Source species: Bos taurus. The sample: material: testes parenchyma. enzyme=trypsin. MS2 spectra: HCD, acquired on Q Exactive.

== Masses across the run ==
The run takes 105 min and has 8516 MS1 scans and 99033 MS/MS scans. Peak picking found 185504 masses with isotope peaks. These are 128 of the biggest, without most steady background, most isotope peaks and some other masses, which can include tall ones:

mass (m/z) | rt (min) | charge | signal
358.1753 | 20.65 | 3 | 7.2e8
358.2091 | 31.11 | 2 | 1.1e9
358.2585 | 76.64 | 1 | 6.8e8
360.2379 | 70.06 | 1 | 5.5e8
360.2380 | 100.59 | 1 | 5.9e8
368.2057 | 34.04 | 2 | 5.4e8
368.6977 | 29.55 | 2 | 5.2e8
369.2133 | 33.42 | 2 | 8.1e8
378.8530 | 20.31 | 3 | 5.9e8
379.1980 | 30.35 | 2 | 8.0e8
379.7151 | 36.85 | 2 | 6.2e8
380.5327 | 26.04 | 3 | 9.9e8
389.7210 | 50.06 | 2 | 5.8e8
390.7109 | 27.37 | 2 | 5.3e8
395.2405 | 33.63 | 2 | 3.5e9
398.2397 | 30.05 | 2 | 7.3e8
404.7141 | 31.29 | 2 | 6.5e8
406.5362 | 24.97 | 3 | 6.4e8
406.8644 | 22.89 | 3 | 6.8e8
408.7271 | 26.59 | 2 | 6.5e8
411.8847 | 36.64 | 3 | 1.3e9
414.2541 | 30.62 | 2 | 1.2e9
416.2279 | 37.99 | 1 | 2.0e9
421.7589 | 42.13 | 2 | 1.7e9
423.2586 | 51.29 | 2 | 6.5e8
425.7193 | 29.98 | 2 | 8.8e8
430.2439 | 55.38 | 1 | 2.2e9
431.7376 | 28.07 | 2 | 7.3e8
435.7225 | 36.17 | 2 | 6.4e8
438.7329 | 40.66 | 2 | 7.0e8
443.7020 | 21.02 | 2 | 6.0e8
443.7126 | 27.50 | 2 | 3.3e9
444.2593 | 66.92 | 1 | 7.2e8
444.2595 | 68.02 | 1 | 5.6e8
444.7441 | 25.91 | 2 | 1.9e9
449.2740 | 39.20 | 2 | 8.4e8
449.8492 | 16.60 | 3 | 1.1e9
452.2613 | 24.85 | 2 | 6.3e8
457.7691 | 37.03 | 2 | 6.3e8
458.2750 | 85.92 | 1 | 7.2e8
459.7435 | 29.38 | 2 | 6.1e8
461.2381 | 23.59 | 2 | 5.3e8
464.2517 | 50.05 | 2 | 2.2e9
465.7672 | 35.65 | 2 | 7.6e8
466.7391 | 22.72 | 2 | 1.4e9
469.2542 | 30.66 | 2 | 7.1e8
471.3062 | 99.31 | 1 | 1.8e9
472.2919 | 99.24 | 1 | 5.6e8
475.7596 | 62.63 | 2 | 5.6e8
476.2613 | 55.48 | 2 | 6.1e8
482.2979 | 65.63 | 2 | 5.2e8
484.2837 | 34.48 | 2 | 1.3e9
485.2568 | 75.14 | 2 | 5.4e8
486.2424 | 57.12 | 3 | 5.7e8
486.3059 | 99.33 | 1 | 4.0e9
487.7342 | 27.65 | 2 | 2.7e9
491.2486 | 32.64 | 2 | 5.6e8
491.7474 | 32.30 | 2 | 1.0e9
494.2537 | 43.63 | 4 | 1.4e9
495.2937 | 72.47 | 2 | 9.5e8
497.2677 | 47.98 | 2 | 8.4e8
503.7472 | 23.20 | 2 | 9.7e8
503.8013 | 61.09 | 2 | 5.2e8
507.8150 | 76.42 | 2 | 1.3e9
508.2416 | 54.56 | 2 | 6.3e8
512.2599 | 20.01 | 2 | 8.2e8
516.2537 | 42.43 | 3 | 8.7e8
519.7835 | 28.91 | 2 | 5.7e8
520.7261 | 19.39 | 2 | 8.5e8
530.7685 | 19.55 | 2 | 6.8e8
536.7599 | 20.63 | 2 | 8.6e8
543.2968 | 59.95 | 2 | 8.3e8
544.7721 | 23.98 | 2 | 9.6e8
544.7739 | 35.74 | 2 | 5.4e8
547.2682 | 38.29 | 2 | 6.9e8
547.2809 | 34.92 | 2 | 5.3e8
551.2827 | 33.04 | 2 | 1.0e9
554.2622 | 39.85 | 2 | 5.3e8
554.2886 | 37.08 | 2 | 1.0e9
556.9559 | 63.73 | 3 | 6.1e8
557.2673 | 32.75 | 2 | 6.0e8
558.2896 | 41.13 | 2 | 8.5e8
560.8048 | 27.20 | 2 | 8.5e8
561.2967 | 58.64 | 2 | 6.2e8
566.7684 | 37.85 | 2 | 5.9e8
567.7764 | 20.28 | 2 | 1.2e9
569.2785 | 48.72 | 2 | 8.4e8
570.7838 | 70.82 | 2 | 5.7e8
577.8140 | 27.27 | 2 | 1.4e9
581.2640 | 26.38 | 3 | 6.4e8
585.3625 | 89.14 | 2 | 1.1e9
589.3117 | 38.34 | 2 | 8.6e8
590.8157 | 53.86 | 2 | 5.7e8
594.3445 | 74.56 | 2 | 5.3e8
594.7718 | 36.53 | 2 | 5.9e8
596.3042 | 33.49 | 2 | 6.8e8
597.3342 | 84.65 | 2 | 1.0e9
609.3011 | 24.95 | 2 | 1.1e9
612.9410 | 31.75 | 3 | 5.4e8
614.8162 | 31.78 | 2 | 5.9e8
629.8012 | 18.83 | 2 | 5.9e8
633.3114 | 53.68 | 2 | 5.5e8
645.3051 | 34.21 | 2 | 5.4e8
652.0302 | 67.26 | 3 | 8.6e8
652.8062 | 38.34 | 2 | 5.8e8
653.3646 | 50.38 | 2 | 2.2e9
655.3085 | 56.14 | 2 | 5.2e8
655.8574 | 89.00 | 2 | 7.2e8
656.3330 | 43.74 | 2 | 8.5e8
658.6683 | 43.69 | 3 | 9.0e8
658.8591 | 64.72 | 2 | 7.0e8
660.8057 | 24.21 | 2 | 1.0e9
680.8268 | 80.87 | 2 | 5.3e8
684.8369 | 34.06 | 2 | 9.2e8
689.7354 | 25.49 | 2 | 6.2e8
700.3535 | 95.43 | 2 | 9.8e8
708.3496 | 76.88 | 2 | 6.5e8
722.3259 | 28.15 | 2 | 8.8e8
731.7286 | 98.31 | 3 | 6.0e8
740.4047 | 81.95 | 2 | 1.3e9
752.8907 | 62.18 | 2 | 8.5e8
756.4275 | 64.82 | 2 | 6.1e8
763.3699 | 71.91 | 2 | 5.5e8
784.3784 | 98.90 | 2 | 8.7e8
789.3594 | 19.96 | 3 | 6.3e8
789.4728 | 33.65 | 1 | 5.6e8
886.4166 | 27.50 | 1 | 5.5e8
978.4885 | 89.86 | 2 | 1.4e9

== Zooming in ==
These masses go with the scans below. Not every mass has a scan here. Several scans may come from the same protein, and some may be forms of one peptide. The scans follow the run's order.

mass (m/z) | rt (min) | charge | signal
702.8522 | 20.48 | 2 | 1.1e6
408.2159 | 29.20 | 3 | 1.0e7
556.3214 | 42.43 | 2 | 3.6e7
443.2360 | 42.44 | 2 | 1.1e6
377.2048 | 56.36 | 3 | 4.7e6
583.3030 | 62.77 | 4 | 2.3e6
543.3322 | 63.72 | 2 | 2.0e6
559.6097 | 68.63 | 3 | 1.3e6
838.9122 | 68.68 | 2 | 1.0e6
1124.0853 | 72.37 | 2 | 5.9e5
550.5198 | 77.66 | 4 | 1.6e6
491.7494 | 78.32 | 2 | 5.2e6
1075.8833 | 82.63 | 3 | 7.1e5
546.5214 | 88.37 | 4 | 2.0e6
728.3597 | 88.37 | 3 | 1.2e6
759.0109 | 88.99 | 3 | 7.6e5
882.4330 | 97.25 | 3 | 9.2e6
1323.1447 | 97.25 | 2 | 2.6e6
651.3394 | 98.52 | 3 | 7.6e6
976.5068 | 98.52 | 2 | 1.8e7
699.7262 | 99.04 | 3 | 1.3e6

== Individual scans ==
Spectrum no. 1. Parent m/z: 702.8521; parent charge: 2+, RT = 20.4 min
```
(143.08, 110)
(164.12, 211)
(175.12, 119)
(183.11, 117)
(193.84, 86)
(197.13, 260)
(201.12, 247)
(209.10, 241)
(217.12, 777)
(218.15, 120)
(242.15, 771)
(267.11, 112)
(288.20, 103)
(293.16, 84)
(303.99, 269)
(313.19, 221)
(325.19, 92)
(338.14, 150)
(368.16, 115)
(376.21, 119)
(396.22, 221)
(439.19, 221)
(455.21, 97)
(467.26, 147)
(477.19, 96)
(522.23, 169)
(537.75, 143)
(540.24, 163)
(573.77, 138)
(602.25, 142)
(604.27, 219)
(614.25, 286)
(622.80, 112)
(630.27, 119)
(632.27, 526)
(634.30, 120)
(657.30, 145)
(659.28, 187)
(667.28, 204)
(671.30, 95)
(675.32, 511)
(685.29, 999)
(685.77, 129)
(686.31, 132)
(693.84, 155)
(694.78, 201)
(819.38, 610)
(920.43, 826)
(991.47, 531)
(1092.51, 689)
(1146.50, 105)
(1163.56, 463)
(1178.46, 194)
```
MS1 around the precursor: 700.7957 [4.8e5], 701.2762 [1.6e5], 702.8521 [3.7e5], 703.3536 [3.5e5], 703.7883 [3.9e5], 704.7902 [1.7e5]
Ions assigned:
| m/z | ion |
|---|---|
| 218.15 | y2 +AK |
| 376.21 | y4 +AS |
| 634.30 | y6 +EE |
| 819.38 | y8 +GQ |
| 920.43 | y9 +T |
| 991.47 | y10 +A |
| 1092.51 | y11 +T |
| 1163.56 | y12 +A |
| 143.08 | b2 +AA |
| 242.15 | b3 +V |
| 313.19 | b4 +A |
| 201.12 | y2-NH3 |
| 537.75 | y11-H2O²⁺ |
| 573.77 | y12-NH3²⁺ |
| 622.80 | y13-H2O²⁺ |
| 396.22 | b5-H2O |
| 467.26 | b6-H2O |
| 693.84 | prec-H2O²⁺ |
Hits:
1. AAVATATGQEEASAK (firm, 99%)
Protein: Protein phosphatase 1 regulatory subunit 21 (PPP1R21, A5D7H6)

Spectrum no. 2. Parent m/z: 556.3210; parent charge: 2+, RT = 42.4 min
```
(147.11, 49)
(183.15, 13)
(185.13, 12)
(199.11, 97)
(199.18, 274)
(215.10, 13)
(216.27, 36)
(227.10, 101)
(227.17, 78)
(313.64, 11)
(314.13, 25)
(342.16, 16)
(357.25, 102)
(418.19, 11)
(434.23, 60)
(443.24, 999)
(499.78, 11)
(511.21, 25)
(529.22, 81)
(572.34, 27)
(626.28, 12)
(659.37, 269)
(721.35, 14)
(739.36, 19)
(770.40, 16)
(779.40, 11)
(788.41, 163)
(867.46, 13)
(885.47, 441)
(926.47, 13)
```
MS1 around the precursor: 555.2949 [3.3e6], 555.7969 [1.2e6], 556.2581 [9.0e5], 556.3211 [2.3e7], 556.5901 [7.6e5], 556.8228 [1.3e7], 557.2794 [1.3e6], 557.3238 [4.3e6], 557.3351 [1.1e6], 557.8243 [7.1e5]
Ions assigned:
| m/z | ion |
|---|---|
| 147.11 | y1 +K |
| 357.25 | y3 +PL |
| 572.34 | y5 +SQ |
| 659.37 | y6 +S |
| 788.41 | y7 +E |
| 885.47 | y8 +P |
| 443.24 | y8²⁺ |
| 499.78 | y9²⁺ +L |
| 227.17 | b2 +LL |
| 770.40 | y7-H2O |
| 867.46 | y8-H2O |
| 434.23 | y8-H2O²⁺ |
| 199.18 | a2 |
| 199.11 | int. PE-CO |
| 227.10 | int. PE |
| 314.13 | int. PES |
| 529.22 | int. PESSQ |
| 626.28 | int. PESSQP |
Hits:
1. LLPESSQPLK (firm, 99%)
Protein: Thioredoxin-related transmembrane protein 1 (TMX1, Q0Z7W6)

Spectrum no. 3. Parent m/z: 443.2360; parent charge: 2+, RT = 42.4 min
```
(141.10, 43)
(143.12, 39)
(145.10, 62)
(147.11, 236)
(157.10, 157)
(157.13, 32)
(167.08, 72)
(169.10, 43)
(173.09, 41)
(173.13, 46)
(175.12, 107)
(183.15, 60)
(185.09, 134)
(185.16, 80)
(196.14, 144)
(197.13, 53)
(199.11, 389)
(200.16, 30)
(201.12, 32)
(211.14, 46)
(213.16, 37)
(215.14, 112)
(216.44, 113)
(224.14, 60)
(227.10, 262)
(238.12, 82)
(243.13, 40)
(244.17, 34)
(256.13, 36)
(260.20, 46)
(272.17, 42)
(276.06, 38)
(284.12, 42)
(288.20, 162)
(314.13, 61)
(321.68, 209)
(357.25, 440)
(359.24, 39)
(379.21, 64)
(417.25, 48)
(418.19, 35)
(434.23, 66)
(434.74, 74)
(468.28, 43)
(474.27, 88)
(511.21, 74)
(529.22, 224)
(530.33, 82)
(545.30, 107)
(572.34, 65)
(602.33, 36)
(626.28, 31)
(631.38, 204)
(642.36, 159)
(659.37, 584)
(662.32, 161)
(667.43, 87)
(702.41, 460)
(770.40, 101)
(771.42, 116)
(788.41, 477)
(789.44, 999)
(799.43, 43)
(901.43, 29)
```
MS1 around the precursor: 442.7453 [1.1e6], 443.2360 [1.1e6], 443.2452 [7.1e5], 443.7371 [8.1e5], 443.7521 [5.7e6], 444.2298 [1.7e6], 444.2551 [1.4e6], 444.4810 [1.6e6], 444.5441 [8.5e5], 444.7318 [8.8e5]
Against scan 2, the neutral mass is about 226.17 Da lighter. The peaks in common include that scan's y1, y3, y5, y6 and y7.
Ions assigned:
| m/z | ion |
|---|---|
| 147.11 | y1 +K |
| 260.20 | y2 +L |
| 357.25 | y3 +P |
| 572.34 | y5 +SQ |
| 659.37 | y6 +S |
| 788.41 | y7 +E |
| 227.10 | b2 +PE |
| 314.13 | b3 +S |
| 529.22 | b5 +SQ |
| 626.28 | b6 +P |
| 468.28 | y4-NH3 |
| 770.40 | y7-H2O |
| 511.21 | b5-H2O |
| 199.11 | a2 |
| 434.23 | prec-H2O²⁺ |
| 183.15 | int. PL-CO |
| 211.14 | int. PL |
Hits:
1. PESSQPLK (firm, 99%)
Protein: Thioredoxin-related transmembrane protein 1 (TMX1, Q0Z7W6)

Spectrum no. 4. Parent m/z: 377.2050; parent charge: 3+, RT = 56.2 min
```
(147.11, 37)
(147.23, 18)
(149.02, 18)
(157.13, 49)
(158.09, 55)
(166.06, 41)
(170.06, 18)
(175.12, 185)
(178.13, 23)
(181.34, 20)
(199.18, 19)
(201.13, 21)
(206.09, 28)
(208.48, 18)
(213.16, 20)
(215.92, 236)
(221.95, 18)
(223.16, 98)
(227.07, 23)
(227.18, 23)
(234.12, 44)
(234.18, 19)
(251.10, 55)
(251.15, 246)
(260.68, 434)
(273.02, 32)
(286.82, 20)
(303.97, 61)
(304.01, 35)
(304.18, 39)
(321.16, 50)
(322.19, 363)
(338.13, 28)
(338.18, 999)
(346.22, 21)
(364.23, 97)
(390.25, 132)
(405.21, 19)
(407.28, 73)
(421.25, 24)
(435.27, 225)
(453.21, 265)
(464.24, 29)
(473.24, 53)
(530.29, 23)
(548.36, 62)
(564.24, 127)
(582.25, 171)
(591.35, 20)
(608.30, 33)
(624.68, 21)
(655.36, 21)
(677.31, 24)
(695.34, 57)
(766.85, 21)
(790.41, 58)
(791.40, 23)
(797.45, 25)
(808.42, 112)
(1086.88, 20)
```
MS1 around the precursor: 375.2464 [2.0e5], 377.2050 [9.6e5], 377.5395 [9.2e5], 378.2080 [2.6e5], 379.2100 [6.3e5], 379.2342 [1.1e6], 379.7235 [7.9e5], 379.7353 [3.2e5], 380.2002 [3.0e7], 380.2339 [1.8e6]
Ions assigned:
| m/z | ion |
|---|---|
| 175.12 | y1 +R |
| 338.18 | y2 +Y |
| 453.21 | y3 +D |
| 582.25 | y4 +E |
| 695.34 | y5 +L |
| 808.42 | y6 +L |
| 473.24 | y7²⁺ +H |
| 322.19 | b3 +ALH |
| 435.27 | b4 +L |
| 548.36 | b5 +L |
| 158.09 | y1-NH3 |
| 321.16 | y2-NH3 |
| 564.24 | y4-H2O |
| 790.41 | y6-H2O |
| 791.40 | y6-NH3 |
| 464.24 | y7-H2O²⁺ |
| 304.18 | b3-H2O |
| 157.13 | a2 |
| 407.28 | a4 |
| 199.18 | int. LL-CO |
| 223.16 | int. LH-CO |
| 227.18 | int. LL |
| 251.15 | int. LH |
| 364.23 | int. LHL |
Hits:
1. ALHLLEDYR (firm, 99%)
Protein: Disks large homolog 1 (DLG1, A0A3Q1MWN1)

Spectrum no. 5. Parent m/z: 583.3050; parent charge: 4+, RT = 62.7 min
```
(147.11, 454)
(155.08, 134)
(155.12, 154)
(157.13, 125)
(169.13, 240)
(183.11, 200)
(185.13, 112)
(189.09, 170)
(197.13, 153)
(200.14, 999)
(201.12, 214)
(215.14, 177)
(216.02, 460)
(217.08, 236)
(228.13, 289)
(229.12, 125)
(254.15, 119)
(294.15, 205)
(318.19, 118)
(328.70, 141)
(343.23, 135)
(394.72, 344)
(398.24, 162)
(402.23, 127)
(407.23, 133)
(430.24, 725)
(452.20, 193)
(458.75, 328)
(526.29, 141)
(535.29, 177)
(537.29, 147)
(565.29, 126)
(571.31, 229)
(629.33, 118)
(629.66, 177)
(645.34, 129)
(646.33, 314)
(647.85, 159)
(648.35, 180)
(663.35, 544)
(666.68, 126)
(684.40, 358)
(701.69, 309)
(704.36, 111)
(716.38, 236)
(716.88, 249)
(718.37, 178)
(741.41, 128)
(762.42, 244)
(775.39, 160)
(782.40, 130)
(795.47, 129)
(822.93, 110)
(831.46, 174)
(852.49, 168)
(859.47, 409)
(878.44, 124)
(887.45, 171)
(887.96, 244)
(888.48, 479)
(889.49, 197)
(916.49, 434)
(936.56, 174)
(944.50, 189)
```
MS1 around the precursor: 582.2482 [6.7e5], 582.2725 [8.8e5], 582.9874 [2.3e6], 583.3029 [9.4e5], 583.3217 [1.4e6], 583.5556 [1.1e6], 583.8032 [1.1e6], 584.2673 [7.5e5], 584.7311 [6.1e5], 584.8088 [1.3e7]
Ions assigned:
| m/z | ion |
|---|---|
| 147.11 | y1 +K |
| 343.23 | y3 +PV |
| 647.85 | y12²⁺ |
| 716.38 | y13²⁺ +H |
| 822.93 | y15²⁺ +NV |
| 887.45 | y16²⁺ +E |
| 629.66 | y17³⁺ +I |
| 701.69 | y19³⁺ +SE |
| 228.13 | b2 +NL |
| 537.29 | y10-NH3²⁺ |
| 878.44 | y16-H2O²⁺ |
| 200.14 | a2 |
| 648.35 | y12²⁺ iso1 |
| 716.88 | y13²⁺ iso1 |
| 887.96 | y16²⁺ iso1 |
Hits:
1. NLSEIENVHGFVSHSHISPVK (good, 90%)
Protein: Disks large homolog 1 (DLG1, A0A3Q1MWN1)
Likely interfering peptide: IAKEEIFGPVQQIM(ox)K, charge 3, m/z 582.99; its peaks: b2 185.13, y2 294.15, y3 407.23, y4 535.29, b5 571.31, y5 663.35, b6 684.40, y6 762.42, b7 831.46, y7 859.47, b8 888.48, y8 916.49

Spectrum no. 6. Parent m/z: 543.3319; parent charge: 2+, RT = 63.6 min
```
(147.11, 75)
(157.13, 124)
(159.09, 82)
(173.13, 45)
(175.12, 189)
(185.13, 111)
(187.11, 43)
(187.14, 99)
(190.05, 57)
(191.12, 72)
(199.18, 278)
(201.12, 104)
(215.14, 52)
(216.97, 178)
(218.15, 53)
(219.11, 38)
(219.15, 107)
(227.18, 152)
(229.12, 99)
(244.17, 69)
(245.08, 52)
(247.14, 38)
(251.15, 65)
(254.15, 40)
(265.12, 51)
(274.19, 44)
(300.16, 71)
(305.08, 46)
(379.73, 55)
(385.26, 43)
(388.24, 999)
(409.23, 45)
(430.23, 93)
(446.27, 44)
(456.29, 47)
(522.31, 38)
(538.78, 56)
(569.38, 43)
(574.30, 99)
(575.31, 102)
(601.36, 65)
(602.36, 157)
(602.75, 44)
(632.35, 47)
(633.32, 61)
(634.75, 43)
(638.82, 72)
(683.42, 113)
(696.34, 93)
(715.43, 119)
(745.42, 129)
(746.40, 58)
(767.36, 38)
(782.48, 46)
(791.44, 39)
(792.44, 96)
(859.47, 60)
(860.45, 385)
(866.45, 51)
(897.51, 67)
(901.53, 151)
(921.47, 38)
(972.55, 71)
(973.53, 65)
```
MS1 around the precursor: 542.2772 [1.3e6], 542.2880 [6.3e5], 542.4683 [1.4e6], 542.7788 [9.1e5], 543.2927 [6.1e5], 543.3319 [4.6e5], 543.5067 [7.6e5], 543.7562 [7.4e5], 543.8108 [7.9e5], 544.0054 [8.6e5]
Ions assigned:
| m/z | ion |
|---|---|
| 147.11 | y1 +K |
| 244.17 | y2 +P |
| 602.36 | y6 |
| 715.43 | y7 +L |
| 901.53 | y9 +SV |
| 185.13 | b2 +IA |
| 254.15 | b3-H2O |
| 157.13 | a2 |
Hits:
1. IASVLGISTPK (good, 90%)
Protein: Protein FAM177A1 (FAM177A1, A6QLZ5)

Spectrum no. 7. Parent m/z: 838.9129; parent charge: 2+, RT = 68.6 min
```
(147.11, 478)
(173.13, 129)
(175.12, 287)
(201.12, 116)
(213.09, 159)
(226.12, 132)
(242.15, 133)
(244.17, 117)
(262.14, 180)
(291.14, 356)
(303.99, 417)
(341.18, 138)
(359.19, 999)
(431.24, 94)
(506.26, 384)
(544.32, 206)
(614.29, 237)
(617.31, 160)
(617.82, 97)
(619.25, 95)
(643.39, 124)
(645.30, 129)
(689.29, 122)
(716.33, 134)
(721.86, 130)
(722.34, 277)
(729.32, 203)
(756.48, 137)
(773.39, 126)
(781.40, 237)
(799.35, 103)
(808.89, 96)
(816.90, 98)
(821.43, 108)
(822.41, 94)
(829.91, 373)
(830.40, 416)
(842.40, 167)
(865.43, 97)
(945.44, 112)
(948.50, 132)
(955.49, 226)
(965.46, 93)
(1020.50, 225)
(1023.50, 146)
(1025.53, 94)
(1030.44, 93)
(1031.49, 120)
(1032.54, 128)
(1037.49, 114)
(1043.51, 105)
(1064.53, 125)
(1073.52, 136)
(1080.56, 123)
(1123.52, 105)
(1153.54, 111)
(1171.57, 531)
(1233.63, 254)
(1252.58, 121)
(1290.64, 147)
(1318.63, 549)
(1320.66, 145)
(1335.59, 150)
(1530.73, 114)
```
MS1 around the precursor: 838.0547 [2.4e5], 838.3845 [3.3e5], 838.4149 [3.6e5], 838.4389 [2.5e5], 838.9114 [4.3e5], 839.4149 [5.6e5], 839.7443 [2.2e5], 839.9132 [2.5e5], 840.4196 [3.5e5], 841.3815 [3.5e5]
Ions assigned:
| m/z | ion |
|---|---|
| 147.11 | y1 +K |
| 262.14 | y2 +D |
| 359.19 | y3 +P |
| 506.26 | y4 +F |
| 722.34 | y6 +SE |
| 948.50 | y8 +LI |
| 781.40 | y13²⁺ |
| 614.29 | b5 |
| 729.32 | b6 +D |
| 842.40 | b7 +L |
| 955.49 | b8 +I |
| 1171.57 | b10 +SE |
| 1318.63 | b11 +F |
| 1530.73 | b13 +PD |
| 341.18 | y3-H2O |
| 1153.54 | b10-H2O |
| 1290.64 | a11 |
| 829.91 | prec-H2O²⁺ |
| 830.40 | prec-NH3²⁺ |
| 173.13 | int. IS-CO |
| 201.12 | int. IS |
| 213.09 | int. PD |
Hits:
1. DRINDDLISEFPDK (firm, 99%)
Protein: Disks large homolog 1 (DLG1, A0A3Q1MWN1)

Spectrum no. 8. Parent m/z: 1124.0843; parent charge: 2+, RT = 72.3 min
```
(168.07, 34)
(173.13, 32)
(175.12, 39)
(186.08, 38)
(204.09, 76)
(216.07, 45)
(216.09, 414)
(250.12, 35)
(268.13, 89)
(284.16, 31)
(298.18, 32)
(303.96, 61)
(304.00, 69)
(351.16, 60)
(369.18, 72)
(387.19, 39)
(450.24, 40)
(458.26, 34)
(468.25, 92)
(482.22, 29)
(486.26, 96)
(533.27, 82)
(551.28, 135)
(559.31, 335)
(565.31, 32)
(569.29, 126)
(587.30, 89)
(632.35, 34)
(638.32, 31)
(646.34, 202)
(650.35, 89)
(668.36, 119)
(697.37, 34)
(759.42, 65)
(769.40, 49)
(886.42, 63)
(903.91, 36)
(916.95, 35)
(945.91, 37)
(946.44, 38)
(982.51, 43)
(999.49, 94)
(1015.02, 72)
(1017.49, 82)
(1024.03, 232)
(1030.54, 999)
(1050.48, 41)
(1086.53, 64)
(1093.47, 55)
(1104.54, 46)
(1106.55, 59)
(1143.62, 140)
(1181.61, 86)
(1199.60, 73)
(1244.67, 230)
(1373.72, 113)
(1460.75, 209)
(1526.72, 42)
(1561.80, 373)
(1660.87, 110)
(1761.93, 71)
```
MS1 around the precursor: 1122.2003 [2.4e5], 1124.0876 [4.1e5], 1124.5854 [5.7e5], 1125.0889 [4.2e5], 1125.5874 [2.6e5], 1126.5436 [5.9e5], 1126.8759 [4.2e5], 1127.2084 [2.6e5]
Ions assigned:
| m/z | ion |
|---|---|
| 559.31 | y5 |
| 646.34 | y6 +S |
| 759.42 | y7 +L |
| 1030.54 | y10 +PSS |
| 1143.62 | y11 +L |
| 1244.67 | y12 +T |
| 1373.72 | y13 +E |
| 1460.75 | y14 +S |
| 1561.80 | y15 +T |
| 1660.87 | y16 +V |
| 1024.03 | y20²⁺ |
| 298.18 | b3 +SLP |
| 486.26 | b5 +ST |
| 587.30 | b6 +T |
| 1104.54 | b11 |
| 1015.02 | y20-H2O²⁺ |
| 468.25 | b5-H2O |
| 569.29 | b6-H2O |
| 668.36 | b7-H2O |
| 1086.53 | b11-H2O |
| 1199.60 | b12-H2O |
| 173.13 | a2 |
| 387.19 | int. PSTT |
Hits:
1. SLPSTTVTSETLPSSLSPSVEK (firm, 99%)
Protein: Disks large homolog 1 (DLG1, A0A3Q1MWN1)

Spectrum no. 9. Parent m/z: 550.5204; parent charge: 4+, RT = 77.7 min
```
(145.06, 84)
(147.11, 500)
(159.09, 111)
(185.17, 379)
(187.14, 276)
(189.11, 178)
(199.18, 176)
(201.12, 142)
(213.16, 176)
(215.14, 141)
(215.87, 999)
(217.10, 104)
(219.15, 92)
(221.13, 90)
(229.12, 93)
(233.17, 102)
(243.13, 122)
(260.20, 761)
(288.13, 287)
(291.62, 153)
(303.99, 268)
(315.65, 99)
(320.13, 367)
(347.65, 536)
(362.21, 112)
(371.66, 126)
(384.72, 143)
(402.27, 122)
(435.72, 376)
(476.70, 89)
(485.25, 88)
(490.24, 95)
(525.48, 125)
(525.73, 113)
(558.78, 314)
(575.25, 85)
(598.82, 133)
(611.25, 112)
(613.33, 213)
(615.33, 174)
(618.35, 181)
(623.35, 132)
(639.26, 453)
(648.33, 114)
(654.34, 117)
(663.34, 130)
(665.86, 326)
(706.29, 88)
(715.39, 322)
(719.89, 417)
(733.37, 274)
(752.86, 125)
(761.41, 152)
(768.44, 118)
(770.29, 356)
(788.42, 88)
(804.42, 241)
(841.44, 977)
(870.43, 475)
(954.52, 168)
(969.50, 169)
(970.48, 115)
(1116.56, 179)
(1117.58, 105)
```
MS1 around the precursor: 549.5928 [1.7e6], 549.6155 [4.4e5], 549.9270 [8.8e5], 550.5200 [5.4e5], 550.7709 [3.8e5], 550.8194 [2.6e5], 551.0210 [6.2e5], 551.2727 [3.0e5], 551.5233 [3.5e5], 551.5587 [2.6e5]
Ions assigned:
| m/z | ion |
|---|---|
| 147.11 | y1 +K |
| 260.20 | y2 +L |
| 402.27 | y4 +AA |
| 618.35 | y6 +TD |
| 733.37 | y7 +D |
| 870.43 | y8 +H |
| 435.72 | y8²⁺ |
| 969.50 | y9 +V |
| 485.25 | y9²⁺ |
| 1116.56 | y10 +F |
| 558.78 | y10²⁺ |
| 615.33 | y11²⁺ +I |
| 665.86 | y12²⁺ +T |
| 715.39 | y13²⁺ +V |
| 291.62 | b5²⁺ |
| 639.26 | b6 +G |
| 320.13 | b6²⁺ |
| 770.29 | b7 +M |
| 575.25 | b6-CH4SO |
| 706.29 | b7-CH4SO |
| 476.70 | b9-H2O²⁺ |
| 362.21 | int. TIF |
Hits:
1. PAHEM(ox)GMVTIFVHDTDAALK (fair, 80%)
2. P(ox)AHEMGMVTIFVHDTDAALK (speculative, 15%)
Same sequence; the site is what is uncertain.
Protein: Epoxide hydrolase 2 (EPHX2, A0ABI0NXD2)

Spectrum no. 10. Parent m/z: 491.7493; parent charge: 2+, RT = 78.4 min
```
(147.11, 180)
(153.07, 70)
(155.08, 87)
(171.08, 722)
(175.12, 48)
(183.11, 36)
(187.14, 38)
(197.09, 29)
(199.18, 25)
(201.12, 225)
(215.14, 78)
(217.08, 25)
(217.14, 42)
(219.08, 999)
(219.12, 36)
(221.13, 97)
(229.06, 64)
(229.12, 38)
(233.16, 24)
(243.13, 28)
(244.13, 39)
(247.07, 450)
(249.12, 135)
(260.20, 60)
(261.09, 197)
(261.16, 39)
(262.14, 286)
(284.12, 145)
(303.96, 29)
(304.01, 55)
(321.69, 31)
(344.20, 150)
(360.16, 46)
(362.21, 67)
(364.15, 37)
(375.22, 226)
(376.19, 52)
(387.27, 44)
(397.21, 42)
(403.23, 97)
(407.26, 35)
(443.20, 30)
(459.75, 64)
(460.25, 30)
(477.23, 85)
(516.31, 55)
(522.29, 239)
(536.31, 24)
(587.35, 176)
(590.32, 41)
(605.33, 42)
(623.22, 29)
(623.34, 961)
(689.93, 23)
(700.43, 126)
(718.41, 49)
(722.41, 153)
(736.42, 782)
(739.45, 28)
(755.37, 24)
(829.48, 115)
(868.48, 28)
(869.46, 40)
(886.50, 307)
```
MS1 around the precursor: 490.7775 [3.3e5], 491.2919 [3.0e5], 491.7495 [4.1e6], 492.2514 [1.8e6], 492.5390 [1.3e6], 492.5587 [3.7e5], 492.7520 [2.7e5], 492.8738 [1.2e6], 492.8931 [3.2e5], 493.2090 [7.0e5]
Ions assigned:
| m/z | ion |
|---|---|
| 147.11 | y1 +K |
| 262.14 | y2 +D |
| 375.22 | y3 +L |
| 522.29 | y4 +F |
| 623.34 | y5 +T |
| 736.42 | y6 +I |
| 247.07 | b2 +DM |
| 360.16 | b3 +I |
| 244.13 | y2-H2O |
| 605.33 | y5-H2O |
| 718.41 | y6-H2O |
| 229.06 | b2-H2O |
| 443.20 | b4-H2O |
| 219.08 | a2 |
| 187.14 | int. IT-CO |
| 201.12 | int. LD-CO |
| 215.14 | int. IT |
| 221.13 | int. TF-CO |
| 229.12 | int. LD |
| 233.16 | int. FL-CO |
| 249.12 | int. TF |
| 261.16 | int. FL |
| 344.20 | int. ITF-H2O |
| 362.21 | int. ITF |
| 376.19 | int. FLD |
| 477.23 | int. TFLD |
Hits:
1. DMITFLDK (firm, 99%)
Protein: Epoxide hydrolase 2 (EPHX2, A0ABI0NXD2)

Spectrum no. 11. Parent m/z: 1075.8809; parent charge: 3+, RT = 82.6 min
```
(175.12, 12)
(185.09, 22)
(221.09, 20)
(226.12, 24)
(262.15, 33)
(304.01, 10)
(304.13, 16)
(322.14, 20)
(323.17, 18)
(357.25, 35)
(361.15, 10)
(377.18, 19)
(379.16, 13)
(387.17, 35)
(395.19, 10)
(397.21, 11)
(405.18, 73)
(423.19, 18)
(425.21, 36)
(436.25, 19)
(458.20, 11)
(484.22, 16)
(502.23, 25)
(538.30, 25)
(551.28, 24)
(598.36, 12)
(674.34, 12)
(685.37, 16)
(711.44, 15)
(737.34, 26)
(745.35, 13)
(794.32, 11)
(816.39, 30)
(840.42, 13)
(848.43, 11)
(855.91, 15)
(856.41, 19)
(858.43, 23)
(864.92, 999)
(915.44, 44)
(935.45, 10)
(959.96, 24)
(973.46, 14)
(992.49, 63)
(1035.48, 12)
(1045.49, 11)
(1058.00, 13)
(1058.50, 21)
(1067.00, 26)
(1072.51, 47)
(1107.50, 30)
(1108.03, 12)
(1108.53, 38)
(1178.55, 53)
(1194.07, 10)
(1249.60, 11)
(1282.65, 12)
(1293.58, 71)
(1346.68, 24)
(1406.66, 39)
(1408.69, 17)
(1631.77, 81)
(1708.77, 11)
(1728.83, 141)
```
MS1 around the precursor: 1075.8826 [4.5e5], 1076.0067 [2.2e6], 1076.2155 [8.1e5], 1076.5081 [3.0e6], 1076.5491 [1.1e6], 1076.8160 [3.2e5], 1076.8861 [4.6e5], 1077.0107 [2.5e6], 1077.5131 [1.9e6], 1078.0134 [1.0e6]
Ions assigned:
| m/z | ion |
|---|---|
| 357.25 | y3 +PIK |
| 1194.07 | y22²⁺ |
| 598.36 | b6 |
| 711.44 | b7 +L |
| 1249.60 | y23-NH3²⁺ |
Hits:
1. VTGVQLLQTSAPQPISC(cam)DPSTMTHGYVPIK (tentative, 60%)
2. none of these (tentative, 40%)
Protein: Epoxide hydrolase 2 (EPHX2, A0ABI0NXD2), if the peptide is right

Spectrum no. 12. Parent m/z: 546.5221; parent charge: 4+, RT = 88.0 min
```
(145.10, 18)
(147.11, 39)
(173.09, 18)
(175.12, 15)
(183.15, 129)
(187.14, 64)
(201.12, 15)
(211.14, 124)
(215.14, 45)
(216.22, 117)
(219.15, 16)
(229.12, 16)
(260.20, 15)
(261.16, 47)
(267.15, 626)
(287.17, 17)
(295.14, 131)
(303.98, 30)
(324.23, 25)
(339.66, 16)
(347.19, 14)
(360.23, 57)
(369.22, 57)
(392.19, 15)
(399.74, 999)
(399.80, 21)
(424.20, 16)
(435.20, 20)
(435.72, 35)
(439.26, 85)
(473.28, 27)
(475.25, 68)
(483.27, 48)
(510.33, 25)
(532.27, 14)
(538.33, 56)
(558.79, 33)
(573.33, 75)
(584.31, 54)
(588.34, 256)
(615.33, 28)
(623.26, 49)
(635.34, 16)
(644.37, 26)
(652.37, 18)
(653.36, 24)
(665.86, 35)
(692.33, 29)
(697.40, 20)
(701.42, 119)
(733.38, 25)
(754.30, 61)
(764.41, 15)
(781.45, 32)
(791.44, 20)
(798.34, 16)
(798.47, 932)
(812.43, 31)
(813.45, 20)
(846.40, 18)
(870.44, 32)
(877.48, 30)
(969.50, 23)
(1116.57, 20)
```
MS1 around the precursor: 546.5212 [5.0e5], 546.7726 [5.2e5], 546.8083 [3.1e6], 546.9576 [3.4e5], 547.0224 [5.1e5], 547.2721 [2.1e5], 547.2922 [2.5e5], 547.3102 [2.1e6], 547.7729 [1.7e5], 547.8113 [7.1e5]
Ions assigned:
| m/z | ion |
|---|---|
| 147.11 | y1 +K |
| 260.20 | y2 +L |
| 733.38 | y7 |
| 870.44 | y8 +H |
| 435.72 | y8²⁺ |
| 969.50 | y9 +V |
| 1116.57 | y10 +F |
| 558.79 | y10²⁺ |
| 615.33 | y11²⁺ +I |
| 665.86 | y12²⁺ +T |
| 435.20 | b4 |
| 623.26 | b6 +MG |
| 754.30 | b7 +M |
Hits:
1. PAHEMGMVTIFVHDTDAALK (good, 90%)
Protein: Epoxide hydrolase 2 (EPHX2, A0ABI0NXD2)

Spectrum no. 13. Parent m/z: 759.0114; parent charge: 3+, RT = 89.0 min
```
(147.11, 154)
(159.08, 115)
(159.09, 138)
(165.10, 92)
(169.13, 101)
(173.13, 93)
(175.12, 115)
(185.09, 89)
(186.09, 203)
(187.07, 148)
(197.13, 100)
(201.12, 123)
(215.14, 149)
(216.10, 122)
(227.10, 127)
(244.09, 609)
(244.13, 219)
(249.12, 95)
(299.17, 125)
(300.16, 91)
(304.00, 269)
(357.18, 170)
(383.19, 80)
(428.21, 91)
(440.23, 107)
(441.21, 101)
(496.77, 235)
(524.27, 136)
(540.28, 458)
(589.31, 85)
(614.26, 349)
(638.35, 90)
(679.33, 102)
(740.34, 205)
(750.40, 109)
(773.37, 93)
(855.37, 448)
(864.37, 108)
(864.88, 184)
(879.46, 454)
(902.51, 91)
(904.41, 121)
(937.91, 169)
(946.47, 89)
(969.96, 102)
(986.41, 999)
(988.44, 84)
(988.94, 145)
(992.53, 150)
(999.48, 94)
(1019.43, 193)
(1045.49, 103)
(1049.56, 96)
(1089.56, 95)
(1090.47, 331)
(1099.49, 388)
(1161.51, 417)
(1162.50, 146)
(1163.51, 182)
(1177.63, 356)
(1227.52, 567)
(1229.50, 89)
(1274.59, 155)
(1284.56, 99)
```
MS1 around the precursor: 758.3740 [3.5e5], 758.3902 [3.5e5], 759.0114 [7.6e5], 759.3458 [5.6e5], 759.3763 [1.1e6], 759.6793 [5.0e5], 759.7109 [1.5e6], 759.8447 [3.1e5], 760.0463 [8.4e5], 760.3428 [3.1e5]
Ions assigned:
| m/z | ion |
|---|---|
| 147.11 | y1 +K |
| 1227.52 | y9 |
| 614.26 | y9²⁺ |
| 937.91 | y14²⁺ |
| 988.44 | y15²⁺ +T |
| 187.07 | b2 +GE |
| 300.16 | b3 +I |
| 1163.51 | y9-CH4SO |
| 855.37 | y13-H2O²⁺ |
| 383.19 | b4-H2O |
| 159.08 | a2 |
| 159.09 | imm. W |
| 988.94 | y15²⁺ iso1 |
Hits:
1. GEITFSQWVPFM(ox)EEDC(cam)RK (good, 90%)
Protein: Epoxide hydrolase 2 (EPHX2, A0ABI0NXD2)
Likely interfering peptide: TTTHVPLELGQIMDSETFEK, charge 3, m/z 759.38; its peaks: b4 441.21, y4 524.27, b5 540.28, y6 740.34, b8 879.46, y8 986.41, b10 1049.56, b11 1177.63

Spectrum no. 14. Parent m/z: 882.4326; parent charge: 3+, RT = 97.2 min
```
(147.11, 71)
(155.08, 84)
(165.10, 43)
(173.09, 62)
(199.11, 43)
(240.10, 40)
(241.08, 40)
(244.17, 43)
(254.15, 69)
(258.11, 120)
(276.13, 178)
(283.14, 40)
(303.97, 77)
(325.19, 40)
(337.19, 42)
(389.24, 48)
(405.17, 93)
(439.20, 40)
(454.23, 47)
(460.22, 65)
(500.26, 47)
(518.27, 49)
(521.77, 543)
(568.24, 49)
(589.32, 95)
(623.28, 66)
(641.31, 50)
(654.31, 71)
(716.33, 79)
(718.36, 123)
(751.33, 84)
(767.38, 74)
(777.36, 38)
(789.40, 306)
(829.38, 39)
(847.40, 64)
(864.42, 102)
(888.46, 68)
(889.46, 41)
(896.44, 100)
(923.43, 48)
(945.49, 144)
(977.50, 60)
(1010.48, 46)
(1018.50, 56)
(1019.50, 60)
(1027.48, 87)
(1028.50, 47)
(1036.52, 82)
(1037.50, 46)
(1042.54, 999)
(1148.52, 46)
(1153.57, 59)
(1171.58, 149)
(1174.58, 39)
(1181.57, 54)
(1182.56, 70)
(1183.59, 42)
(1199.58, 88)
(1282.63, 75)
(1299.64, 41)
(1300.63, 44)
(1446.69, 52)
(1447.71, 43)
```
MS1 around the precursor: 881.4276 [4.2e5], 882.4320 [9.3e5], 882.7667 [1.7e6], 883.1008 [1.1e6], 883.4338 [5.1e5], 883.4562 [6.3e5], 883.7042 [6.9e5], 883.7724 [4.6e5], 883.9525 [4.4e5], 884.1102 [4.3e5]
Ions assigned:
| m/z | ion |
|---|---|
| 147.11 | y1 +K |
| 389.24 | y3 +LE |
| 589.32 | y5 +AE |
| 718.36 | y6 +E |
| 789.40 | y7 +A |
| 888.46 | y8 +V |
| 945.49 | y9 +G |
| 1042.54 | y10 +P |
| 521.77 | y10²⁺ |
| 1171.58 | y11 +E |
| 1299.64 | y12 +Q |
| 173.09 | b2 +AT |
| 923.43 | b8 |
| 1036.52 | b9 +L |
| 1199.58 | b10 +Y |
| 1153.57 | y11-H2O |
| 1282.63 | y12-NH3 |
| 641.31 | y12-H2O²⁺ |
| 155.08 | b2-H2O |
| 500.26 | b5-H2O |
| 777.36 | b7-H2O |
| 1018.50 | b9-H2O |
| 1181.57 | b10-H2O |
| 1182.56 | b10-NH3 |
| 199.11 | int. TP |
| 240.10 | int. QE-H2O |
| 254.15 | int. PGV |
| 258.11 | int. QE |
| 276.13 | int. FQ |
| 325.19 | int. PGVA |
| 439.20 | int. YFQ |
| 454.23 | int. PGVAE |
| 460.22 | int. PTFN |
| 568.24 | int. YFQE |
| 623.28 | int. PTFNY |
| 1019.50 | b9-H2O iso1 |
| 1300.63 | y12 iso1 |
Hits:
1. ATPTFNYQLYFQEPGVAEAELEK (firm, 99%)
Protein: Epoxide hydrolase 2 (EPHX2, A0ABI0NXD2)

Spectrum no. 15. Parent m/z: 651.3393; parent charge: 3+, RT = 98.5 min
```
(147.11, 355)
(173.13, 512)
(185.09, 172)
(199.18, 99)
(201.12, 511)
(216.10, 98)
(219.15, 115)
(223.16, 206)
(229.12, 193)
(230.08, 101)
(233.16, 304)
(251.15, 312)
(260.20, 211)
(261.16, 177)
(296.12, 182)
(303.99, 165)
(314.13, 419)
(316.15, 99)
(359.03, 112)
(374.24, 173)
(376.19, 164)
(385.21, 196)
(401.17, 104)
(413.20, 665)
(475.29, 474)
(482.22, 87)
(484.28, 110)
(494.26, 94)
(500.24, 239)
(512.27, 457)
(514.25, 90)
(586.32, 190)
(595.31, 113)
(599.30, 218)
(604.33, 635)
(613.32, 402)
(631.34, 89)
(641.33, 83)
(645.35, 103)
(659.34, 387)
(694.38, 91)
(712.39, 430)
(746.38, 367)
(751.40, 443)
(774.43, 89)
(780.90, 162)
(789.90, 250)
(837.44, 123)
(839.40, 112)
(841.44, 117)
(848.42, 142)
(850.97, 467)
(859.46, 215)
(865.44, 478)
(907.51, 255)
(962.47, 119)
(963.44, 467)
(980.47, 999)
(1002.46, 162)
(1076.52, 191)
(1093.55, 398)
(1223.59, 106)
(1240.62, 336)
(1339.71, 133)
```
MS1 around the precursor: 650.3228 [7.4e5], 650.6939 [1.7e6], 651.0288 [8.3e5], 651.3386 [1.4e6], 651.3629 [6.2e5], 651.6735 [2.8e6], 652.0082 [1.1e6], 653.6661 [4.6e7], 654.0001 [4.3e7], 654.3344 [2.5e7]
Ions assigned:
| m/z | ion |
|---|---|
| 147.11 | y1 +K |
| 260.20 | y2 +L |
| 374.24 | y3 +N |
| 475.29 | y4 +T |
| 604.33 | y5 +E |
| 751.40 | y6 +F |
| 865.44 | y7 +N |
| 980.47 | y8 +D |
| 1093.55 | y9 +L |
| 1240.62 | y10 +F |
| 201.12 | b2 +IS |
| 385.21 | b4 +PS |
| 514.25 | b5 +E |
| 613.32 | b6 +V |
| 712.39 | b7 +V |
| 859.46 | b8 +F |
| 586.32 | y5-H2O |
| 848.42 | y7-NH3 |
| 963.44 | y8-NH3 |
| 482.22 | y8-NH3²⁺ |
| 1076.52 | y9-NH3 |
| 1223.59 | y10-NH3 |
| 595.31 | b6-H2O |
| 694.38 | b7-H2O |
| 841.44 | b8-H2O |
| 173.13 | a2 |
| 185.09 | int. SP |
| 216.10 | int. TN |
| 229.12 | int. EV |
| 230.08 | int. DN |
| 233.16 | int. FL-CO |
| 261.16 | int. FL |
| 296.12 | int. PSE-H2O |
| 314.13 | int. PSE |
| 316.15 | int. SEV |
| 376.19 | int. FLD |
| 401.17 | int. SPSE |
| 413.20 | int. PSEV |
| 512.27 | int. PSEVV |
| 659.34 | int. PSEVVF |
Hits:
1. ISPSEVVFLDNFETNLK (firm, 99%)
Protein: Epoxide hydrolase 2 (EPHX2, A0ABI0NXD2)

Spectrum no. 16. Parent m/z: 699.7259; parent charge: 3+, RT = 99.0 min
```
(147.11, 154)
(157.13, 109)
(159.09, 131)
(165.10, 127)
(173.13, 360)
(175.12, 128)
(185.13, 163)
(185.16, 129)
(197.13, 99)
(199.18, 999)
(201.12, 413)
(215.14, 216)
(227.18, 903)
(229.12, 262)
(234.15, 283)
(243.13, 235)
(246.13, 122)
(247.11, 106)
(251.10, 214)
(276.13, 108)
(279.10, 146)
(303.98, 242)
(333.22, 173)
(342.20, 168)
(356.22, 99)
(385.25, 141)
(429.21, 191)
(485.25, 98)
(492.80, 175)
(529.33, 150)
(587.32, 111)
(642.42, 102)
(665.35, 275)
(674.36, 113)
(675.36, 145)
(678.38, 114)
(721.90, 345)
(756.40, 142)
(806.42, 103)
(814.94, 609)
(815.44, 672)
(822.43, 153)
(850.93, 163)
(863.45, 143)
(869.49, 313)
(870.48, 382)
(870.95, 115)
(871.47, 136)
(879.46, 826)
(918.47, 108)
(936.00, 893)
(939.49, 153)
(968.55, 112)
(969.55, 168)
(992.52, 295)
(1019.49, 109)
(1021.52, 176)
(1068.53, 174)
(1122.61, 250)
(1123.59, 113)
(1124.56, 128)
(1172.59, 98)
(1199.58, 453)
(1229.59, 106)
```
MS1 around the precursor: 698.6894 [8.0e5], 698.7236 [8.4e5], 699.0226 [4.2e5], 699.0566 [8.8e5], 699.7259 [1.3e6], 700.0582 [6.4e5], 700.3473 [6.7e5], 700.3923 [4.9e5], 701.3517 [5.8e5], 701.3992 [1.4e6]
Ions assigned:
| m/z | ion |
|---|---|
| 147.11 | y1 +K |
| 234.15 | y2 +S |
| 333.22 | y3 +V |
| 529.33 | y5 +PV |
| 642.42 | y6 +L |
| 492.80 | y9²⁺ +ARD |
| 665.35 | y12²⁺ +ETD |
| 721.90 | y13²⁺ +L |
| 814.94 | y14²⁺ +W |
| 879.46 | y15²⁺ +E |
| 936.00 | y16²⁺ +I |
| 992.52 | y17²⁺ +L |
| 227.18 | b2 +IL |
| 806.42 | y14-NH3²⁺ |
| 870.95 | y15-NH3²⁺ |
| 199.18 | a2 |
| 197.13 | int. PV |
| 215.14 | int. IE-CO |
| 229.12 | int. DL |
| 243.13 | int. IE |
| 356.22 | int. LIE |
| 429.21 | int. IEW |
| 159.09 | imm. W |
| 815.44 | y14²⁺ iso1 |
Hits:
1. ILIEWLETDARDLPVVSK (firm, 99%)
Protein: Epoxide hydrolase 2 (EPHX2, A0ABI0NXD2)
Likely interfering peptide: TVMENFVAFVDK, charge 2, m/z 700.35; its peaks: b2 201.12, y6 678.38, y8 939.49, y9 1068.53, y10 1199.58

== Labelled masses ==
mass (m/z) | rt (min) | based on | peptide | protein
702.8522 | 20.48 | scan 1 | AAVATATGQEEASAK | PPP1R21
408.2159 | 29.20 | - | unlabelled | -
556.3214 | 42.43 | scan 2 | LLPESSQPLK | TMX1
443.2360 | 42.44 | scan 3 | PESSQPLK | TMX1
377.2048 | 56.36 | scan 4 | ALHLLEDYR | DLG1
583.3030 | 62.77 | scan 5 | NLSEIENVHGFVSHSHISPVK | DLG1
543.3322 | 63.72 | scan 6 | IASVLGISTPK | FAM177A1
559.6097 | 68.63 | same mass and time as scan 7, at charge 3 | DRINDDLISEFPDK | DLG1
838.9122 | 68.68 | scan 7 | DRINDDLISEFPDK | DLG1
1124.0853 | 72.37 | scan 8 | SLPSTTVTSETLPSSLSPSVEK | DLG1
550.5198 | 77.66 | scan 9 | PAHEM(ox)GMVTIFVHDTDAALK (site uncertain) | EPHX2
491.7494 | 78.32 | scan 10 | DMITFLDK | EPHX2
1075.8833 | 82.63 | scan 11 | VTGVQLLQTSAPQPISC(cam)DPSTMTHGYVPIK (uncertain) | EPHX2, if the peptide is right
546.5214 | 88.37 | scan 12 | PAHEMGMVTIFVHDTDAALK | EPHX2
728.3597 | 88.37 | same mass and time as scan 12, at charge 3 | PAHEMGMVTIFVHDTDAALK | EPHX2
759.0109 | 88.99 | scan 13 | GEITFSQWVPFM(ox)EEDC(cam)RK | EPHX2
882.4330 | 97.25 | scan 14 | ATPTFNYQLYFQEPGVAEAELEK | EPHX2
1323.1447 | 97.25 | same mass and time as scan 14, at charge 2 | ATPTFNYQLYFQEPGVAEAELEK | EPHX2
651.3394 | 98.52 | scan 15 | ISPSEVVFLDNFETNLK | EPHX2
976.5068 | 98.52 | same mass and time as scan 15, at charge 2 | ISPSEVVFLDNFETNLK | EPHX2
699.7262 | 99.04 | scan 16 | ILIEWLETDARDLPVVSK | EPHX2

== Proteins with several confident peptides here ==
- Scans 2 and 3: 2 peptides of Thioredoxin-related transmembrane protein 1 (TMX1, Q0Z7W6). These scans cover residues 222-231 of its 278 residues.
- Scans 4, 5, 7 and 8: 4 peptides of Disks large homolog 1 (DLG1, A0A3Q1MWN1). These scans cover residues 11-19, 86-107, 141-161 and 726-739 of its 905 residues.
- Scans 9, 10, 12, 13, 14, 15 and 16: 6 peptides of Epoxide hydrolase 2 (EPHX2, A0ABI0NXD2). These scans cover residues 56-73, 175-211, 316-323, 377-399 and 537-554 of its 555 residues. Scan 11 may belong here too.